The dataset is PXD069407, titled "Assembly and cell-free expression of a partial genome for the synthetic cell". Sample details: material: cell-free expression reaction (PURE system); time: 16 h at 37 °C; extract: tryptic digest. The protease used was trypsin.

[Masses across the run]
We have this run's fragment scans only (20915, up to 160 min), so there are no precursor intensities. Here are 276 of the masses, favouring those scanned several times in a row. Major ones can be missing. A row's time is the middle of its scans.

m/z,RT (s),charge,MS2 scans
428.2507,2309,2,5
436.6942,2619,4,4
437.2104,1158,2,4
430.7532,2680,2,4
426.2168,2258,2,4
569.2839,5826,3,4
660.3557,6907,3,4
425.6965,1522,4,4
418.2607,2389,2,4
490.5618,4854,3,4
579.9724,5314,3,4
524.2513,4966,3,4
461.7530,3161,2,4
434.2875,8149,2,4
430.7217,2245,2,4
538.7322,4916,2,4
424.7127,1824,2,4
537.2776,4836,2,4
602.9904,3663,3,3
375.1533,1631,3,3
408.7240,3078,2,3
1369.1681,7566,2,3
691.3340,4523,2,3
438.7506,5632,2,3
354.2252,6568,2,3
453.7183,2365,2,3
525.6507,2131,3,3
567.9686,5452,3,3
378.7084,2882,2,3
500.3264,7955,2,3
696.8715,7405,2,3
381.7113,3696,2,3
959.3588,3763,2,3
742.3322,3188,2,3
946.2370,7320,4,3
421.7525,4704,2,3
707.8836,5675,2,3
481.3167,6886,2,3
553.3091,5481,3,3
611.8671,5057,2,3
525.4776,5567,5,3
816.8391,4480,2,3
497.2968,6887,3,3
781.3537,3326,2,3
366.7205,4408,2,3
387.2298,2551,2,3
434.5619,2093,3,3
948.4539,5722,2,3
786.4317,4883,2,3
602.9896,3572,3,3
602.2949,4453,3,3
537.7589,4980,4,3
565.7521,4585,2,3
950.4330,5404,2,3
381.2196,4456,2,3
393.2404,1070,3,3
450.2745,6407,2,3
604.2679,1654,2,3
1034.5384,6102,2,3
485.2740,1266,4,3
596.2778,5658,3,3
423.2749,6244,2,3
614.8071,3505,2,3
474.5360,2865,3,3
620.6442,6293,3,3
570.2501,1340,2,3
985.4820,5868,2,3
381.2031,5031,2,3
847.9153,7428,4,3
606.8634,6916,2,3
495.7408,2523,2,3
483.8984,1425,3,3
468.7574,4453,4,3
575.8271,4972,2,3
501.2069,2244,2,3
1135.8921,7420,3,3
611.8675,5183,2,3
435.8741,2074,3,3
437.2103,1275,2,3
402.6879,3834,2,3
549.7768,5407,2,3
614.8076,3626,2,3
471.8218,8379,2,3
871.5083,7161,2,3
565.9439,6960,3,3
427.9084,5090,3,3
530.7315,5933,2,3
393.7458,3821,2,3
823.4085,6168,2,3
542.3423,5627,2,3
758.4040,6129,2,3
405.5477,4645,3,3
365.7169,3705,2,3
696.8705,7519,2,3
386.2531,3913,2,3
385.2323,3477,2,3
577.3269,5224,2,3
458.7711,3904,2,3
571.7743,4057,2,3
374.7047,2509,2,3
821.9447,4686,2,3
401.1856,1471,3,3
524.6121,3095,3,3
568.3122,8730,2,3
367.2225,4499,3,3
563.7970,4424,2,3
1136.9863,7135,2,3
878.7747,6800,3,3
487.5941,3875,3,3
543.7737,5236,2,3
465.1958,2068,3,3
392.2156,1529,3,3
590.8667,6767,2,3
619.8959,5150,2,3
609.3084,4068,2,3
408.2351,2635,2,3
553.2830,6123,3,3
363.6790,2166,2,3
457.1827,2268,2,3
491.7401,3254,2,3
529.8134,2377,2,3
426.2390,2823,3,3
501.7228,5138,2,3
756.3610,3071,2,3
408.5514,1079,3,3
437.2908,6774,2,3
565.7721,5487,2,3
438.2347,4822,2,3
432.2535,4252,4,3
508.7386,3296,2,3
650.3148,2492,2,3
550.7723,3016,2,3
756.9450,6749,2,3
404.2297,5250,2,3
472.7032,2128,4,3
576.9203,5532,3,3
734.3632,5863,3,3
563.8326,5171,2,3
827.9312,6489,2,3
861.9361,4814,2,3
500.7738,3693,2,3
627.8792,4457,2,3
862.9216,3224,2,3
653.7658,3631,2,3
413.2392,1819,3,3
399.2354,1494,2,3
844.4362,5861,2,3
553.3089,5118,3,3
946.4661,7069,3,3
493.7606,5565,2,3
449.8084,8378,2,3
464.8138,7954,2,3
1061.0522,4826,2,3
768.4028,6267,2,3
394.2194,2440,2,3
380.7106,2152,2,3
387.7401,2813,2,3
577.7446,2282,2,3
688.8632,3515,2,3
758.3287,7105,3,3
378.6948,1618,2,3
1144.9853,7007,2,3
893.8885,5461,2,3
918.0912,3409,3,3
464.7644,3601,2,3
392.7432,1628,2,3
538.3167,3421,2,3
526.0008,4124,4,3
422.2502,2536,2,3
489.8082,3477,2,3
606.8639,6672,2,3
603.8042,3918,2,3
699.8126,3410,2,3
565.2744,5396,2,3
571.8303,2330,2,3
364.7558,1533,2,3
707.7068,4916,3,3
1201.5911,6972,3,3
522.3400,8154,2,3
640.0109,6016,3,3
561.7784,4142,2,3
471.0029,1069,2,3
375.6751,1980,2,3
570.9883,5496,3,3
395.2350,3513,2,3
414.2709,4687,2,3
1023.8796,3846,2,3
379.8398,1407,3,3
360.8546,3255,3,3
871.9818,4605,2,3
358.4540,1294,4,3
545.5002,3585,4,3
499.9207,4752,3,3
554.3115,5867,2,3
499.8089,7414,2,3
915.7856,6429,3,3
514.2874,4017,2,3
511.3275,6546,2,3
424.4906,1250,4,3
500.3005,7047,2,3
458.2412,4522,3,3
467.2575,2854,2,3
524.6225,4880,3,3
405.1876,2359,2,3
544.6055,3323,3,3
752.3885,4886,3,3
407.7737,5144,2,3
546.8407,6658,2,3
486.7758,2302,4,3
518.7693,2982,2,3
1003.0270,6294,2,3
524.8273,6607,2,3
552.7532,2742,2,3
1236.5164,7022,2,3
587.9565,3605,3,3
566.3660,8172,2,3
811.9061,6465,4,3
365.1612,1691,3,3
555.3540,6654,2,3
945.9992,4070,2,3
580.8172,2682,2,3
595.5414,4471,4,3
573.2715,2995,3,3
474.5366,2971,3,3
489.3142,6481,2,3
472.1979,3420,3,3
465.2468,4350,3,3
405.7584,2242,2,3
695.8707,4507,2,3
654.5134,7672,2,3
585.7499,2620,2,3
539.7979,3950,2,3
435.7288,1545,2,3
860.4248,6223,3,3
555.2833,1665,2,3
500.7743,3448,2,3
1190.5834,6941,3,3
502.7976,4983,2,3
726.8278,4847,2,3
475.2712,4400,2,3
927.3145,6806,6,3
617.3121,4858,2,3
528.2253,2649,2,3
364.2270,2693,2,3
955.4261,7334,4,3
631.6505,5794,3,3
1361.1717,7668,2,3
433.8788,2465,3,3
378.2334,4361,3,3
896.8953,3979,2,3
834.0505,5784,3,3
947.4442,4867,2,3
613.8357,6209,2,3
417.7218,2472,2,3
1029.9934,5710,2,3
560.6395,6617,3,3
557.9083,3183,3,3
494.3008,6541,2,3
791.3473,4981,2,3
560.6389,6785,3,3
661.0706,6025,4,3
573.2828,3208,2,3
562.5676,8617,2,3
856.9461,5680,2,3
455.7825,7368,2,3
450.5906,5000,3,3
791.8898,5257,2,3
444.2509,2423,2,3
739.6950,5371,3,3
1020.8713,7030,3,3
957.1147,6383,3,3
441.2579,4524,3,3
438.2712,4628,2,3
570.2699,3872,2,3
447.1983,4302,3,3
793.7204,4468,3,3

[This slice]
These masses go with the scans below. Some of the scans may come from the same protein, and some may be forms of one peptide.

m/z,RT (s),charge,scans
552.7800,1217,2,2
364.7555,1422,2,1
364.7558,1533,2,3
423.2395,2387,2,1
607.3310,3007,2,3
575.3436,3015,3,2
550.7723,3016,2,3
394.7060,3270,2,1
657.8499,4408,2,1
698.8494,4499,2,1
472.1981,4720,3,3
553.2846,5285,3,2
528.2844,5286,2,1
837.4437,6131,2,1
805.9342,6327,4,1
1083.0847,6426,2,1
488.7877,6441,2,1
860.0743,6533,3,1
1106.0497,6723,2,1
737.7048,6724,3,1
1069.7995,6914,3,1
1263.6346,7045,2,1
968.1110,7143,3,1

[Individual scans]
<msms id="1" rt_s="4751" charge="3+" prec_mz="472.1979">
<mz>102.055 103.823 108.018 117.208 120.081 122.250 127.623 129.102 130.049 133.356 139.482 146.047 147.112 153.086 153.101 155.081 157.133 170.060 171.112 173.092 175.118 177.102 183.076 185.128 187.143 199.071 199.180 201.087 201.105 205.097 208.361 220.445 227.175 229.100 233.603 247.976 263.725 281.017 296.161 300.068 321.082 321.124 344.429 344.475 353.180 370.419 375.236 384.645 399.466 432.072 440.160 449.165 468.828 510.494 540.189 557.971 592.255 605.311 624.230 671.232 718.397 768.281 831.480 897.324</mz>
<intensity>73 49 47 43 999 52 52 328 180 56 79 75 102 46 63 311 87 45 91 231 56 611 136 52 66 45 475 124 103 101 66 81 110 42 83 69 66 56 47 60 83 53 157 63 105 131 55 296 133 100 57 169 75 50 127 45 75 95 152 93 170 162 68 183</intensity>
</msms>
Annotated peaks:
  147.112 y1
  897.324 y5
  449.165 y5^2+
  201.087 b2
  129.102 y1-18
  183.076 b2-18
  296.161 b3-18
  353.180 b4-18
  102.055 a1
  173.092 a2
  120.081 Imm-F
Call: EALGFPMC(gsh)NK
Estimated probability: 35%
Other candidates: none of these, 65%

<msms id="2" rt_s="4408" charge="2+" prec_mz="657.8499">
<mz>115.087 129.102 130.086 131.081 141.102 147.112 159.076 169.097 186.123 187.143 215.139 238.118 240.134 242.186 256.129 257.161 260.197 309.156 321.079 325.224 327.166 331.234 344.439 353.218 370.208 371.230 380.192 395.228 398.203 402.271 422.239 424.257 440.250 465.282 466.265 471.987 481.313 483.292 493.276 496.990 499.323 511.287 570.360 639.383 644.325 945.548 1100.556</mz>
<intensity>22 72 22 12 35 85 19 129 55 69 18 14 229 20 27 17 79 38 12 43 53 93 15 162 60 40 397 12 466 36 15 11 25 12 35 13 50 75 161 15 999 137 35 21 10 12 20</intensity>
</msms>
Annotated peaks: nothing assigned
Call: not identified

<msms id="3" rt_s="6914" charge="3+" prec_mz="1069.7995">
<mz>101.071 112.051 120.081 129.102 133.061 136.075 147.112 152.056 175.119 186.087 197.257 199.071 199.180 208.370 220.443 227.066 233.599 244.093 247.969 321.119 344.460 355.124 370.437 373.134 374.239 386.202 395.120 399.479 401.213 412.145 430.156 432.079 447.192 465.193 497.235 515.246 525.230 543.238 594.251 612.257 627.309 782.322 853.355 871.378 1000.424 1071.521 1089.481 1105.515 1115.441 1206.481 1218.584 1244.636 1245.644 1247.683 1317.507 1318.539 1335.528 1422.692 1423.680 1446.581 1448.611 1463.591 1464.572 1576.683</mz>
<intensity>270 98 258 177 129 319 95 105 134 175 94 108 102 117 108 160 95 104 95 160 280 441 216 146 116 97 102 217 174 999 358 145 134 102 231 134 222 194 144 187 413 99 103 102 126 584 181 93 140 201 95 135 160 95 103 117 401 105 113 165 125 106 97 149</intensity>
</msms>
Annotated peaks:
  147.112 y1
  374.239 y3
  782.322 y4
  853.355 y5
  1000.424 y6
  1115.441 y7
  1335.528 y9
  1463.591 y10
  1576.683 y11
  373.134 b3
  430.156 b4
  543.238 b5
  129.102 y1-18
  1317.507 y9-18
  1446.581 y10-17
  227.066 b2-18
  355.124 b3-18
  412.145 b4-18
  525.230 b5-18
  612.257 b6-18
  515.246 a5
  186.087 int QG
  244.093 int DQ
  386.202 int QGIS
  101.071 Imm-Q
  120.081 Imm-F
  136.075 Imm-Y
Call: EDQGISFTEFSYNLLQGYDFAC(gsh)LNK
Estimated probability: 90%
Other candidates: n/a

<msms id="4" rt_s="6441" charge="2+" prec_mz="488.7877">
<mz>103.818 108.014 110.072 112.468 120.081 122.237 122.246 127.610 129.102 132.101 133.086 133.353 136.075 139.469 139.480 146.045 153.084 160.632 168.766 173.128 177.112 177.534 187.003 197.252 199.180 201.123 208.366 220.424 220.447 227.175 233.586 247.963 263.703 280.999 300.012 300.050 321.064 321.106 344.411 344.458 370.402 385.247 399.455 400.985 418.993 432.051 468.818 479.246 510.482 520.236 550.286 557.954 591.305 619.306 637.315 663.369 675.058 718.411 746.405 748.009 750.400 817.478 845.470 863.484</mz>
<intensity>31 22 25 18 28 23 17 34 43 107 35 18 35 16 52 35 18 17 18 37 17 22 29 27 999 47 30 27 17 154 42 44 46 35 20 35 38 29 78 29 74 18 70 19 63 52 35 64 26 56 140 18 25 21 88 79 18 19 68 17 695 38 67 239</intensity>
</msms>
Annotated peaks: nothing assigned
Call: not identified

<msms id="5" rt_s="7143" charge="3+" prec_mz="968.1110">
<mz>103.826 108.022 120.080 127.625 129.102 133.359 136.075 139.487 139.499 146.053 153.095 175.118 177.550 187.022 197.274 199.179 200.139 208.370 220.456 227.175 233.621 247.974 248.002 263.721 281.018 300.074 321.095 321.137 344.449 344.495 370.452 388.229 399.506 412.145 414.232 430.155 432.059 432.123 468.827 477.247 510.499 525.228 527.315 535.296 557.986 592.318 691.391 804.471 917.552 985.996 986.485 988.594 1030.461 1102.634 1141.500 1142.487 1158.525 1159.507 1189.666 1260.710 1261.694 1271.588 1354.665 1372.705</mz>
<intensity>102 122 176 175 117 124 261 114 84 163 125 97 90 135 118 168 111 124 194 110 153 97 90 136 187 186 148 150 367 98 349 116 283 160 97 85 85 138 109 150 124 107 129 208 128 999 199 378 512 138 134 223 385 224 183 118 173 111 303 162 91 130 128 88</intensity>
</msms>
Against scan 3, the neutral mass is about 305.07 Da lighter. The peaks in common include that scan's b4. Moved by the same mass: scan 3's y4 to 477.247, y9 to 1030.461, y10 to 1158.525.
Annotated peaks:
  477.247 y4
  1030.461 y9
  1158.525 y10
  430.155 b4
  129.102 y1-18
  1141.500 y10-17
  412.145 b4-18
  525.228 b5-18
  120.080 Imm-F
  136.075 Imm-Y
Call: EDQGISFTEFSYNLLQGYDFACLNK
Estimated probability: 60%
Other candidates: none of these, 40%

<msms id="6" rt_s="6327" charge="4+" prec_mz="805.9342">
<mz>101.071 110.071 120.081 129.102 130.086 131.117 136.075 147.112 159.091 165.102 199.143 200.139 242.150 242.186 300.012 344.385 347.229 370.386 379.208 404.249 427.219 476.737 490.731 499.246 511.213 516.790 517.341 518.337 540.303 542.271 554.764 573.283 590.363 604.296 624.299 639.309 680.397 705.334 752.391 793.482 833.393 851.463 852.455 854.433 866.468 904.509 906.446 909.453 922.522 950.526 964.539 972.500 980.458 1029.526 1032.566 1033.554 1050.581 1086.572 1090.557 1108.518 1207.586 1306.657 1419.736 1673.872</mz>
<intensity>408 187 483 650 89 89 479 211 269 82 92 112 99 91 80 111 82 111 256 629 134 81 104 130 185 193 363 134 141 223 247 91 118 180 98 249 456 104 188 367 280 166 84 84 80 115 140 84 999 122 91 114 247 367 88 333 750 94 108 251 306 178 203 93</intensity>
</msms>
Annotated peaks:
  147.112 y1
  347.229 y3
  404.249 y4
  680.397 y6
  793.482 y7
  922.522 y8
  1050.581 y9
  1673.872 y15
  242.150 b2
  379.208 b3
  542.271 b4
  705.334 b5
  833.393 b6
  980.458 b7
  490.731 b7^2+
  1108.518 b8
  554.764 b8^2+
  1207.586 b9
  604.296 b9^2+
  1306.657 b10
  1419.736 b11
  866.468 b14^2+
  972.500 b16^2+
  1029.526 b17^2+
  129.102 y1-18
  130.086 y1-17
  242.186 y2-18
  904.509 y8-18
  1032.566 y9-18
  1033.554 y9-17
  516.790 y9-18^2+
  199.143 int VV
  511.213 int PSPDN
  624.299 int PSPDNI
  101.071 Imm-Q
  110.071 Imm-H
  120.081 Imm-F
  136.075 Imm-Y
Call: LQHYYQFQVVIKPSPDNIQELYLGSLK
Estimated probability: 99%
Other candidates: n/a

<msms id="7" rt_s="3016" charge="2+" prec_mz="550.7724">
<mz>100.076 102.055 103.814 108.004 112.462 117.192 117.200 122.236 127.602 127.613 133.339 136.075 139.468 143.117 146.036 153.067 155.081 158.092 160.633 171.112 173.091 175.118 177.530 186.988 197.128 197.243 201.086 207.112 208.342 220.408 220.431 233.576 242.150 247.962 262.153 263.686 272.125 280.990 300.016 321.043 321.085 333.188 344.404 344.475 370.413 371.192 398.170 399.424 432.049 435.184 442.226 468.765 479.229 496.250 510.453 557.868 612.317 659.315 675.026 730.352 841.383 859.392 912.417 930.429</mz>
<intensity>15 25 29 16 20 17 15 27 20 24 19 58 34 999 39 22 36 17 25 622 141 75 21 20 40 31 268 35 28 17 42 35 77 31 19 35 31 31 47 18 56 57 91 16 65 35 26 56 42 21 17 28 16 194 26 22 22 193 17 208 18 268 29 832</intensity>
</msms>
Annotated peaks:
  175.118 y1
  262.153 y2
  333.188 y3
  496.250 y4
  659.315 y5
  730.352 y6
  859.392 y7
  930.429 y8
  171.112 b2
  242.150 b3
  371.192 b4
  442.226 b5
  158.092 y1-17
  479.229 y4-17
  841.383 y7-18
  912.417 y8-18
  143.117 a2
  173.091 int AE-28
  201.086 int AE
  272.125 int AEA
  398.170 int AYY
  435.184 int AEAY
  102.055 Imm-E
  136.075 Imm-Y
Call: AVAEAYYASR
Estimated probability: 99%
Other candidates: n/a

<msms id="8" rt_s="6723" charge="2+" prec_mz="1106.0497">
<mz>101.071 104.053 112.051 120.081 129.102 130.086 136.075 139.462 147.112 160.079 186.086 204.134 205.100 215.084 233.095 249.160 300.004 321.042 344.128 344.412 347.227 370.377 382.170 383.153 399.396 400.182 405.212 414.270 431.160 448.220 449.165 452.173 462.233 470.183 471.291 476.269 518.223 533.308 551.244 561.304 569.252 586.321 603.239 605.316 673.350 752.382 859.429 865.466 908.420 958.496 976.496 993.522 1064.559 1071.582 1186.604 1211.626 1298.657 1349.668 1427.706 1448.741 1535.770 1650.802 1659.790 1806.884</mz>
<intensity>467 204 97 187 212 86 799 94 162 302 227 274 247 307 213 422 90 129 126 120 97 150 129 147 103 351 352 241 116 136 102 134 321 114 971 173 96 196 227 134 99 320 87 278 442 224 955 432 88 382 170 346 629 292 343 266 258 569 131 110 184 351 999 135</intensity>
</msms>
Annotated peaks:
  147.112 y1
  204.134 y2
  414.270 y4
  471.291 y5
  586.321 y6
  673.350 y7
  859.429 y8
  958.496 y9
  1071.582 y10
  1186.604 y11
  1349.668 y12
  1448.741 y13
  1535.770 y14
  1650.802 y15
  1806.884 y17
  405.212 b3
  462.233 b4
  561.304 b5
  129.102 y1-18
  130.086 y1-17
  249.160 a2
  533.308 a5
  186.086 int QG
  400.182 int QGVD
  101.071 Imm-Q
  136.075 Imm-Y
Call: YIQGVDSVYDLVWSDGPLGK
Estimated probability: 99%
Other candidates: n/a

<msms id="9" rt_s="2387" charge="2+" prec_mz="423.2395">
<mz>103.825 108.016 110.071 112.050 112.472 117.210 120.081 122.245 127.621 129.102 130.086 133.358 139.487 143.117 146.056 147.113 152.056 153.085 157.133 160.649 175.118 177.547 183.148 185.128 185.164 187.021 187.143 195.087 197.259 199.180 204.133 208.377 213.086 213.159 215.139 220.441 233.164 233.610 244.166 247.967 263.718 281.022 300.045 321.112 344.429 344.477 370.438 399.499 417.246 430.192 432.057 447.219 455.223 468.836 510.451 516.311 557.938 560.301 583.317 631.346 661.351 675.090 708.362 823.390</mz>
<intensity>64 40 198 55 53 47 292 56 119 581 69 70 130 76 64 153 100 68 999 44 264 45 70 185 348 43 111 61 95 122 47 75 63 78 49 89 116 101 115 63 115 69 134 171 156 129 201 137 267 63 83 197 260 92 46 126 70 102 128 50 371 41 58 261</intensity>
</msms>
Annotated peaks:
  147.113 y1
  447.219 y4
  560.301 y5
  661.351 y6
  185.128 b2
  129.102 y1-18
  130.086 y1-17
  430.192 y4-17
  157.133 a2
Call: AITINGEK
Estimated probability: 98%
Other candidates: n/a

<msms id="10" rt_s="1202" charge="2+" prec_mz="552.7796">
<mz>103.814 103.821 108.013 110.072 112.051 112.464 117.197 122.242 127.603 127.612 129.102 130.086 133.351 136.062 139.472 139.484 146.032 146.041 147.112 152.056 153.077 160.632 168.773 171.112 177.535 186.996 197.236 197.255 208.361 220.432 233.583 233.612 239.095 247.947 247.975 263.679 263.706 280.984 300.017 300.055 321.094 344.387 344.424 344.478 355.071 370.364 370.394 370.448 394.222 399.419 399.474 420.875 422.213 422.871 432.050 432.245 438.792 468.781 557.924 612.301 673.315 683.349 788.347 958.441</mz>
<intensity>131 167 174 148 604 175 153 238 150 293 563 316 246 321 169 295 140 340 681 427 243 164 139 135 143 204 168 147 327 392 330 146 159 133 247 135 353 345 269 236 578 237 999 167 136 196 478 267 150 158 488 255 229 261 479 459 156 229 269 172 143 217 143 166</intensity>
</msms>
Annotated peaks:
  147.112 y1
  432.245 y4
  673.315 b6
  788.347 b7
  958.441 b9
  129.102 y1-18
  130.086 y1-17
  110.072 Imm-H
Call: FATLCHDLGK
Estimated probability: 85%
Other candidates: none of these, 15%

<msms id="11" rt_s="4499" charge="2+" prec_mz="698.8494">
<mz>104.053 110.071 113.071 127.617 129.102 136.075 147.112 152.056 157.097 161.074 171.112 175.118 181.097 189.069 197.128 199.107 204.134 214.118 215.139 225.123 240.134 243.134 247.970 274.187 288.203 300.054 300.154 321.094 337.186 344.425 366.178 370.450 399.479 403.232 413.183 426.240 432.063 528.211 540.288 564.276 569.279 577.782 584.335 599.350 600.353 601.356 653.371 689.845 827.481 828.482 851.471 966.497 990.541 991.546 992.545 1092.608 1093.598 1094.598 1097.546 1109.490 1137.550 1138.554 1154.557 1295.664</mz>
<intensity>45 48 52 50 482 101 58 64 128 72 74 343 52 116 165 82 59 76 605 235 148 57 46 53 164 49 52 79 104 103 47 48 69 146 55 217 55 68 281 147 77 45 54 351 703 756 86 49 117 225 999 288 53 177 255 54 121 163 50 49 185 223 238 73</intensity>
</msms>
Annotated peaks:
  175.118 y1
  288.203 y2
  403.232 y3
  540.288 y4
  653.371 y5
  851.471 y7
  426.240 y7^2+
  966.497 y8
  1097.546 y9
  1154.557 y10
  577.782 y10^2+
  243.134 b2
  300.154 b3
  1109.490 b10
  225.123 b2-18
  413.183 b4-18
  528.211 b5-18
  215.139 a2
  689.845 parent-18^2+
  161.074 int GM-28
  171.112 int LG
  181.097 int PT-18
  189.069 int GM
  199.107 int PT
  366.178 int IHD
  564.276 int PTIHD
  104.053 Imm-M
  110.071 Imm-H
Call: ELGMDPTIHDIR
Estimated probability: 99%
Other candidates: n/a

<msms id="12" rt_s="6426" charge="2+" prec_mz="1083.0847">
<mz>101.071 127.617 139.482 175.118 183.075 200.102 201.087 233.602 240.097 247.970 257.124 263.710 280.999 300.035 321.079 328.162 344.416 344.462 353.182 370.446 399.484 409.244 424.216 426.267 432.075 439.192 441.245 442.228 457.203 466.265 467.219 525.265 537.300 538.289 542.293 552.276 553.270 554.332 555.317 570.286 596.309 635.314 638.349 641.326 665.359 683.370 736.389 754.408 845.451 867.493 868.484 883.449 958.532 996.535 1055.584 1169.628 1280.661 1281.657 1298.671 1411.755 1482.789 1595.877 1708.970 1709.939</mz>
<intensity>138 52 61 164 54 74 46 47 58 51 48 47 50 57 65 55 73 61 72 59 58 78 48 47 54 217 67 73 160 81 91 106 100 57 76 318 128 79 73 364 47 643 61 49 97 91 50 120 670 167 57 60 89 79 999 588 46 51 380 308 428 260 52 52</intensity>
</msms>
Annotated peaks:
  175.118 y1
  467.219 y3
  635.314 y5
  845.451 y7
  958.532 y8
  1055.584 y9
  1169.628 y10
  1298.671 y11
  1411.755 y12
  1482.789 y13
  1595.877 y14
  1708.970 y15
  201.087 b2
  457.203 b4
  570.286 b5
  683.370 b6
  754.408 b7
  867.493 b8
  996.535 b9
  1280.661 y11-18
  1281.657 y11-17
  641.326 y11-17^2+
  183.075 b2-18
  439.192 b4-18
  552.276 b5-18
  665.359 b6-18
  736.389 b7-18
  542.293 a5
  200.102 int AQ
  257.124 int QQ
  328.162 int AQQ
  426.267 int QLLA
  441.245 int AQQL
  101.071 Imm-Q
Call: EAQQLLALENPLPLPAYER
Estimated probability: 99%
Other candidates: n/a

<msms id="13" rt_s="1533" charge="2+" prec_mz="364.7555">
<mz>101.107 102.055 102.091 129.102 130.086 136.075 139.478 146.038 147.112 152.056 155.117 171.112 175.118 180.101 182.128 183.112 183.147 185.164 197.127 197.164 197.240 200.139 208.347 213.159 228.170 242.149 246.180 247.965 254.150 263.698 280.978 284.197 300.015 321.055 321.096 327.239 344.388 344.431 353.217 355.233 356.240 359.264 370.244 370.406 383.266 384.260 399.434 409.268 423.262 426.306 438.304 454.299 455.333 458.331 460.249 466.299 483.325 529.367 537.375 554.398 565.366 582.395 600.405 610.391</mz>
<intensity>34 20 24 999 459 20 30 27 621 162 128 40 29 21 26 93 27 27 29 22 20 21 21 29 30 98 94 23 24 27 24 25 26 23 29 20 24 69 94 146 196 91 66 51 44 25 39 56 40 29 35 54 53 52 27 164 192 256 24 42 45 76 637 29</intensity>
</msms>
Annotated peaks:
  147.112 y1
  246.180 y2
  359.264 y3
  458.331 y4
  529.367 y5
  600.405 y6
  200.139 b2
  370.244 b4
  483.325 b5
  582.395 b6
  129.102 y1-18
  130.086 y1-17
  228.170 y2-18
  182.128 b2-18
  183.112 b2-17
  254.150 b3-17
  353.217 b4-17
  466.299 b5-17
  565.366 b6-17
  101.107 a1
  455.333 a5
  554.398 a6
  356.240 parent-17^2+
  171.112 int AV
  185.164 int VL-28
  213.159 int VL
  242.149 int AAV
  284.197 int AVL
  355.233 int AAVL
  383.266 int AVLV
Call: KAAVLVK
Estimated probability: 99%
Other candidates: n/a

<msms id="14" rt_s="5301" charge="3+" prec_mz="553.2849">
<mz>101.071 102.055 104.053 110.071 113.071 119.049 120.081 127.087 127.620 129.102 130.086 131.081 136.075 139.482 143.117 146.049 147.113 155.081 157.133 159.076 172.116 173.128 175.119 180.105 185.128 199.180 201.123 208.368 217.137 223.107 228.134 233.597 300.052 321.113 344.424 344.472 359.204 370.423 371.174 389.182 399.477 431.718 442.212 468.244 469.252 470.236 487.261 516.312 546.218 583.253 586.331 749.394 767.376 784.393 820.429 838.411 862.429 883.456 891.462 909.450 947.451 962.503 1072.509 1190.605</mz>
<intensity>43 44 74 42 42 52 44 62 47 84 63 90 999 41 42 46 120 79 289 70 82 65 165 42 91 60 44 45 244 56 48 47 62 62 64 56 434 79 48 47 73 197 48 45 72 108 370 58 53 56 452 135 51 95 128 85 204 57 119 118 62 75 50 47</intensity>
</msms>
Annotated peaks:
  175.119 y1
  359.204 y3
  180.105 y3^2+
  487.261 y4
  586.331 y5
  749.394 y6
  820.429 y7
  891.462 y8
  962.503 y9
  1190.605 y11
  185.128 b2
  468.244 b5
  767.376 b8
  838.411 b9
  909.450 b10
  1072.509 b11
  469.252 y4-18
  470.236 y4-17
  157.133 a2
  127.087 int GP-28
  155.081 int GP
  228.134 int VQ
  371.174 int PMAA
  442.212 int PMAAA
  101.071 Imm-Q
  102.055 Imm-E
  104.053 Imm-M
  136.075 Imm-Y
Call: ALGPEPMAAAYVQPSR
Estimated probability: 99%
Other candidates: n/a

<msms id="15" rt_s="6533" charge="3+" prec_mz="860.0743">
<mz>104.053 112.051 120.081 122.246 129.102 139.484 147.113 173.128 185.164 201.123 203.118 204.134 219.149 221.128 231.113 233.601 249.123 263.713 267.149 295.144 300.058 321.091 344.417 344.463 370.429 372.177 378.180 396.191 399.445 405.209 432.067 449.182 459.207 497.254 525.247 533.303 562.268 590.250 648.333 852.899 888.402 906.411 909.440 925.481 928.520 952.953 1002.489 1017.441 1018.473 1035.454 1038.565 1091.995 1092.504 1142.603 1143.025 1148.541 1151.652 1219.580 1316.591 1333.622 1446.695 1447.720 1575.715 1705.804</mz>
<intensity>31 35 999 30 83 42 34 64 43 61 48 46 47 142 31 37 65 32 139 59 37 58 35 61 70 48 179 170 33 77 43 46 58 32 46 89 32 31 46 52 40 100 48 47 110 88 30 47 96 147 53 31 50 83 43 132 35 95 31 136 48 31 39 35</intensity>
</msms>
Annotated peaks:
  147.113 y1
  204.134 y2
  405.209 y4
  533.303 y5
  648.333 y6
  906.411 y8
  1035.454 y9
  1148.541 y10
  1219.580 y11
  1333.622 y12
  1446.695 y13
  852.899 y15^2+
  909.440 y16^2+
  952.953 y17^2+
  1018.473 y18^2+
  295.144 b2
  396.191 b3
  129.102 y1-18
  888.402 y8-18
  1017.441 y9-18
  1316.591 y12-17
  378.180 b3-18
  525.247 b4-18
  267.149 a2
  173.128 int SI-28
  201.123 int SI
  221.128 int FT-28
  231.113 int FT-18
  249.123 int FT
  372.177 int IEE
  459.207 int SIEE
  104.053 Imm-M
  120.081 Imm-F
Call: FFTFMSIEEINALEEEDKNSGK
Estimated probability: 99%
Other candidates: n/a

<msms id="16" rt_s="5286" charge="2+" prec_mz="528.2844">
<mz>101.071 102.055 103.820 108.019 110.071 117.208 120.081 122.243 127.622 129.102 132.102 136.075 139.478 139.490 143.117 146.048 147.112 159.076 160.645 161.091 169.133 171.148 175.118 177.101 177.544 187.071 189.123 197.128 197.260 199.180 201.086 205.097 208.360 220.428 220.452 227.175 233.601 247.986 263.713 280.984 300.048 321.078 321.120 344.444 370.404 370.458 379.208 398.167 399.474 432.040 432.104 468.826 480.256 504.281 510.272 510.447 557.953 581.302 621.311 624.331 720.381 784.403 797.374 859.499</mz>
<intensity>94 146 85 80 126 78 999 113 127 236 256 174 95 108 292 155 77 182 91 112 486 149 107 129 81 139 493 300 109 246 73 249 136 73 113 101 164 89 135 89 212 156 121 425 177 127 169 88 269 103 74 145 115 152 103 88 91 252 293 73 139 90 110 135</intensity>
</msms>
Annotated peaks:
  132.102 y1
  189.123 y2
  379.208 b3
  621.311 b5
  720.381 b6
  101.071 Imm-Q
  110.071 Imm-H
  120.081 Imm-F
Call: LHQNQVFGL
Estimated probability: 98%
Other candidates: n/a

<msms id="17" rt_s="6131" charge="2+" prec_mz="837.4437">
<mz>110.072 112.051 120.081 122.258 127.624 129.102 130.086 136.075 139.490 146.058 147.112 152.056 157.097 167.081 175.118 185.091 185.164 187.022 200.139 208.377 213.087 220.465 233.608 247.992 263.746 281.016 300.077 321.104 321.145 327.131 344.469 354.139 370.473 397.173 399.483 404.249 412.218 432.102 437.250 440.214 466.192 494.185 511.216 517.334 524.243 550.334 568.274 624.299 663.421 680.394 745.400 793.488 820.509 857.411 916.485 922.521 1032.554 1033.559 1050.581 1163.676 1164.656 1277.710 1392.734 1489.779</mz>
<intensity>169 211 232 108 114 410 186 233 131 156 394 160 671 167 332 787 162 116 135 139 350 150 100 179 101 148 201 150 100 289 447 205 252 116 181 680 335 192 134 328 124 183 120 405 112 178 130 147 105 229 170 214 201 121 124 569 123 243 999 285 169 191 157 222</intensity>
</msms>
Compared with scan 6, this peptide measures about 1546.83 Da lighter. Shared peaks include scan 6's y1, y4, y6, y7, y8 and y9.
Annotated peaks:
  147.112 y1
  404.249 y4
  517.334 y5
  680.394 y6
  793.488 y7
  922.521 y8
  1050.581 y9
  1163.676 y10
  1277.710 y11
  1392.734 y12
  1489.779 y13
  745.400 y13^2+
  185.091 b2
  397.173 b4
  511.216 b5
  624.299 b6
  129.102 y1-18
  130.086 y1-17
  1032.554 y9-18
  1033.559 y9-17
  167.081 b2-18
  494.185 b5-17
  157.097 a2
  213.087 int PD
  327.131 int PDN
  440.214 int PDNI
  568.274 int PDNIQ
  136.075 Imm-Y
Call: PSPDNIQELYLGSLK
Estimated probability: 99%
Other candidates: n/a

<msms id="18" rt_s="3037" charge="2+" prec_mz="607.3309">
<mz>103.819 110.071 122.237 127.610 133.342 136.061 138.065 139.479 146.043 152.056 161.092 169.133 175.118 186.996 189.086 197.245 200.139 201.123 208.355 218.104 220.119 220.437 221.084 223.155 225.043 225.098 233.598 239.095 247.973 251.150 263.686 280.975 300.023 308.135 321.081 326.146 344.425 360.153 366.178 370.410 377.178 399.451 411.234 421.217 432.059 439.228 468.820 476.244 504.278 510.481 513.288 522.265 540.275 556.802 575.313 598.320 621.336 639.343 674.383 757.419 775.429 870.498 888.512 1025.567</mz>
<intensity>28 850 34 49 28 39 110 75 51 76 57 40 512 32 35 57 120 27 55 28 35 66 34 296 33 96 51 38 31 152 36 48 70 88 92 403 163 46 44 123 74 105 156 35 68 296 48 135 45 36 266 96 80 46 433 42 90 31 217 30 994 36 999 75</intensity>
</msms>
Annotated peaks:
  175.118 y1
  377.178 y3
  476.244 y4
  575.313 y5
  674.383 y6
  775.429 y7
  888.512 y8
  1025.567 y9
  513.288 y9^2+
  556.802 y10^2+
  189.086 b2
  326.146 b3
  439.228 b4
  540.275 b5
  639.343 b6
  360.153 y3-17
  757.419 y7-18
  870.498 y8-18
  504.278 y9-18^2+
  308.135 b3-18
  421.217 b4-18
  522.265 b5-18
  621.336 b6-18
  161.092 a2
  411.234 a4
  598.320 parent-18^2+
  201.123 int TV
  223.155 int HI-28
  225.098 int SH
  251.150 int HI
  110.071 Imm-H
Call: TSHITVVVSDR
Estimated probability: 99%
Other candidates: n/a

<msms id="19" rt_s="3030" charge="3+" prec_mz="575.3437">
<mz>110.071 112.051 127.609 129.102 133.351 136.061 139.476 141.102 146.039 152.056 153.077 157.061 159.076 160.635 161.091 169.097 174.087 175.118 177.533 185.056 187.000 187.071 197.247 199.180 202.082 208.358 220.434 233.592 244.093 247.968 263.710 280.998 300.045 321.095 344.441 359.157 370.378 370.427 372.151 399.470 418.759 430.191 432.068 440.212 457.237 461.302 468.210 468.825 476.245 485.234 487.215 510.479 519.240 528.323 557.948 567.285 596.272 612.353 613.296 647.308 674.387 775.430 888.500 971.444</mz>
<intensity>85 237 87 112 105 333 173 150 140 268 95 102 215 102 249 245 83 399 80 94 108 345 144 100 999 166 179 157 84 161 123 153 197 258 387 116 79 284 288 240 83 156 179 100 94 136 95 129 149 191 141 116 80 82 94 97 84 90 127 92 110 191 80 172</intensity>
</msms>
Compared with scan 18, the neutral mass is about 510.36 Da heavier. Recurring here: scan 18's y1, y4, y6, y7 and y8.
Annotated peaks:
  175.118 y1
  476.245 y4
  674.387 y6
  775.430 y7
  888.500 y8
  418.759 b7^2+
  199.180 a2
  110.071 Imm-H
Call: ILKRTSHITVVVSDR
Estimated probability: 90%
Other candidates: n/a

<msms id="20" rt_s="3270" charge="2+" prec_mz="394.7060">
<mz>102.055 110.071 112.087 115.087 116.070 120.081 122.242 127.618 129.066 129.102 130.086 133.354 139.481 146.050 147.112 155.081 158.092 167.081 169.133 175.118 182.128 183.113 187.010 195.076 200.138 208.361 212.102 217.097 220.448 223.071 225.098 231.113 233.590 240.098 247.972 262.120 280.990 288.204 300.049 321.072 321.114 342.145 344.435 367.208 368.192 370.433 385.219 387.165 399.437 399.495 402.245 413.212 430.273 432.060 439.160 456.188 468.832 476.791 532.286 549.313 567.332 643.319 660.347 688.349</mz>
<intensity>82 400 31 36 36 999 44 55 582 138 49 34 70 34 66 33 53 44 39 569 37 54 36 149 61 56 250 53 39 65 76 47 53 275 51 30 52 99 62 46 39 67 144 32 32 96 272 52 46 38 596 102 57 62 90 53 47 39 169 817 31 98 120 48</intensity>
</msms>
Annotated peaks:
  175.118 y1
  288.204 y2
  402.245 y3
  660.347 y7
  387.165 b5
  385.219 y3-17
  643.319 y7-17
  225.098 b3-18
  158.092 a2
  112.087 Imm-R-17
Call: QGGSGNIR
Estimated probability: 98%
Other candidates: n/a

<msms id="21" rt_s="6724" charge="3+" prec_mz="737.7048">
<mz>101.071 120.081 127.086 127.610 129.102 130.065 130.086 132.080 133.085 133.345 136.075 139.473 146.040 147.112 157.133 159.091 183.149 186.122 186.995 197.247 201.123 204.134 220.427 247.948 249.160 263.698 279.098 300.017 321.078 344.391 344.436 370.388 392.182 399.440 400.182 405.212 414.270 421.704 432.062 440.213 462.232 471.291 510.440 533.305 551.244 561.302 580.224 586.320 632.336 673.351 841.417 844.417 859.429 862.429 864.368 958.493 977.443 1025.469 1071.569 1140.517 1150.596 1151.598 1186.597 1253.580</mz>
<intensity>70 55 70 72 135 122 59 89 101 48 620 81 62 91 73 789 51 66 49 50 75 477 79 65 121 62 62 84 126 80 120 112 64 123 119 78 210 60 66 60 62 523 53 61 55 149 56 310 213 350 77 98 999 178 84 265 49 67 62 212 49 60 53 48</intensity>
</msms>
Same neutral mass as scan 8, at another charge and at about the same time. Recurring here: scan 8's y4, y5, y6, y7, y8, y9, y10 and y11.
Annotated peaks:
  147.112 y1
  204.134 y2
  414.270 y4
  471.291 y5
  586.320 y6
  673.351 y7
  859.429 y8
  958.493 y9
  1071.569 y10
  1186.597 y11
  405.212 b3
  462.232 b4
  561.302 b5
  862.429 b8
  1140.517 b10
  129.102 y1-18
  130.086 y1-17
  186.122 y2-18
  841.417 y8-18
  421.704 y8-17^2+
  844.417 b8-18
  249.160 a2
  533.305 a5
  279.098 int YD
  392.182 int YDL
  400.182 int QGVD
  101.071 Imm-Q
  136.075 Imm-Y
  159.091 Imm-W
Call: YIQGVDSVYDLVWSDGPLGK
Estimated probability: 99%
Other candidates: n/a

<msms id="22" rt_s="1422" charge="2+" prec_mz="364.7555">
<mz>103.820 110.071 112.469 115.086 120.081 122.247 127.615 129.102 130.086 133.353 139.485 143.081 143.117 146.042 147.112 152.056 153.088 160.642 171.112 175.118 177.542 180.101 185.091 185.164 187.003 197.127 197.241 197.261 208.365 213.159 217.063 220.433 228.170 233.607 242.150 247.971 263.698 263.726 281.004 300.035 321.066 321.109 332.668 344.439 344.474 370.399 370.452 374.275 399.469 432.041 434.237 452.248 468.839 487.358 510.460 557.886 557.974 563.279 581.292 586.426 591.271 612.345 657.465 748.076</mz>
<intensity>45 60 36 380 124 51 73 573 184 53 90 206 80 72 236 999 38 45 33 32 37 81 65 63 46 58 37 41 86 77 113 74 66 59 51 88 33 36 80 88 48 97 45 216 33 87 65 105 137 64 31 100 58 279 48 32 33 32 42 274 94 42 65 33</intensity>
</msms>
Annotated peaks:
  147.112 y1
  374.275 y3
  487.358 y4
  586.426 y5
  657.465 y6
  143.081 b2
  242.150 b3
  129.102 y1-18
  130.086 y1-17
  115.086 a2
Call: AAVLVKK
Estimated probability: 99%
Other candidates: n/a

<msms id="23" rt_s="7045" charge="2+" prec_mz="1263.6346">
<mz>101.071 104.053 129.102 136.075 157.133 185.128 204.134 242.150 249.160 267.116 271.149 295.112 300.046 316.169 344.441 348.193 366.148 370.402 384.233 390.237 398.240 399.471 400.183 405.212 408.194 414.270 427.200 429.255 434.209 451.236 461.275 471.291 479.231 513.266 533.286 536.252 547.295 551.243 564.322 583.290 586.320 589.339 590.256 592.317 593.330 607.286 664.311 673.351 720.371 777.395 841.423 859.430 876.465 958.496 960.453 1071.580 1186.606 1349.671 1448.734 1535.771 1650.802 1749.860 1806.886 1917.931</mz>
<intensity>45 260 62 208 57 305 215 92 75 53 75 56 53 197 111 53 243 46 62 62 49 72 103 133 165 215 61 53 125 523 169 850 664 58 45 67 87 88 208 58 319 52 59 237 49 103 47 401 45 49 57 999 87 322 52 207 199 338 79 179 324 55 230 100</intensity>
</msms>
Against scan 21, this peptide measures about 315.16 Da heavier. Recurring here: scan 21's y4, y5, y6, y7, y8, y9, y10 and y11. Moved by the same mass: scan 21's b3 to 720.371 (b6 here), b4 to 777.395 (b7 here), b5 to 876.465 (b8 here).
Annotated peaks:
  204.134 y2
  414.270 y4
  471.291 y5
  586.320 y6
  673.351 y7
  859.430 y8
  958.496 y9
  1071.580 y10
  1186.606 y11
  1349.671 y12
  1448.734 y13
  1535.771 y14
  1650.802 y15
  1749.860 y16
  1806.886 y17
  185.128 b2
  316.169 b3
  479.231 b4
  592.317 b5
  720.371 b6
  777.395 b7
  876.465 b8
  129.102 y1-18
  841.423 y8-18
  1917.931 y18-17
  157.133 a2
  451.236 a4
  564.322 a5
  242.150 int IQ
  267.116 int MY-28
  295.112 int MY
  366.148 int AMY
  398.240 int IQGV
  400.183 int QGVD
  405.212 int YIQ
  408.194 int MYI
  536.252 int MYIQ
  101.071 Imm-Q
  104.053 Imm-M
  136.075 Imm-Y
Call: LAMYIQGVDSVYDLVWSDGPLGK
Estimated probability: 99%
Other candidates: n/a

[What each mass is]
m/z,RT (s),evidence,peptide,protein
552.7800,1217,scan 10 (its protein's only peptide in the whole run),FATLCHDLGK,cca (rests on one peptide)
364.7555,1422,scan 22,AAVLVKK,rplV
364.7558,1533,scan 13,KAAVLVK,rplV
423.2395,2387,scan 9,AITINGEK,tyrS
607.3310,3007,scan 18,TSHITVVVSDR,rplV
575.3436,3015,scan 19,ILKRTSHITVVVSDR,rplV
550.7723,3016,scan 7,AVAEAYYASR,glyQ
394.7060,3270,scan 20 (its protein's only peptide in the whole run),QGGSGNIR,AnkB (B9KIM0) (rests on one peptide)
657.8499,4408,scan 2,unknown,-
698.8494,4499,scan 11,ELGMDPTIHDIR,glyQ
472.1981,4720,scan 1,EALGFPMC(gsh)NK (only a guess),"glyQ, if the peptide is right"
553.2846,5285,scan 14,ALGPEPMAAAYVQPSR,glyQ
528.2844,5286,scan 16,LHQNQVFGL,tyrS
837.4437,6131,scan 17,PSPDNIQELYLGSLK,glyQ
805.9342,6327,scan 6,LQHYYQFQVVIKPSPDNIQELYLGSLK,glyQ
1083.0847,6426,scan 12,EAQQLLALENPLPLPAYER,glyQ
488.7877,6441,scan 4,unknown,-
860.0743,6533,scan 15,FFTFMSIEEINALEEEDKNSGK,tyrS
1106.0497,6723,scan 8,YIQGVDSVYDLVWSDGPLGK,glyQ
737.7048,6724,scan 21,YIQGVDSVYDLVWSDGPLGK,glyQ
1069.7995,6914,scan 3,EDQGISFTEFSYNLLQGYDFAC(gsh)LNK,tyrS
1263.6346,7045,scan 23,LAMYIQGVDSVYDLVWSDGPLGK,glyQ
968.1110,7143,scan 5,EDQGISFTEFSYNLLQGYDFACLNK (uncertain),"tyrS, if the peptide is right"

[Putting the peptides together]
- Scans 3, 9, 15 and 16: 4 peptides of Tyrosine--tRNA ligase (tyrS, P0AGK0, Escherichia coli). These scans cover residues 164-188, 215-223, 274-295 and 383-390 of its 424 residues. Scan 5 may belong here too.
- Scans 6, 7, 8, 11, 12, 14, 17, 21 and 23: 8 peptides of Glycine--tRNA ligase alpha subunit (glyQ, P67026, Escherichia coli). These scans cover residues 48-63, 77-115, 170-192, 229-247 and 282-291 of its 303 residues. Scan 1 may belong here too.
- Scans 13, 18, 19 and 22: 4 peptides of Large ribosomal subunit protein uL22 (rplV, P61177, Escherichia coli). These scans cover residues 42-49 and 96-110 of its 110 residues.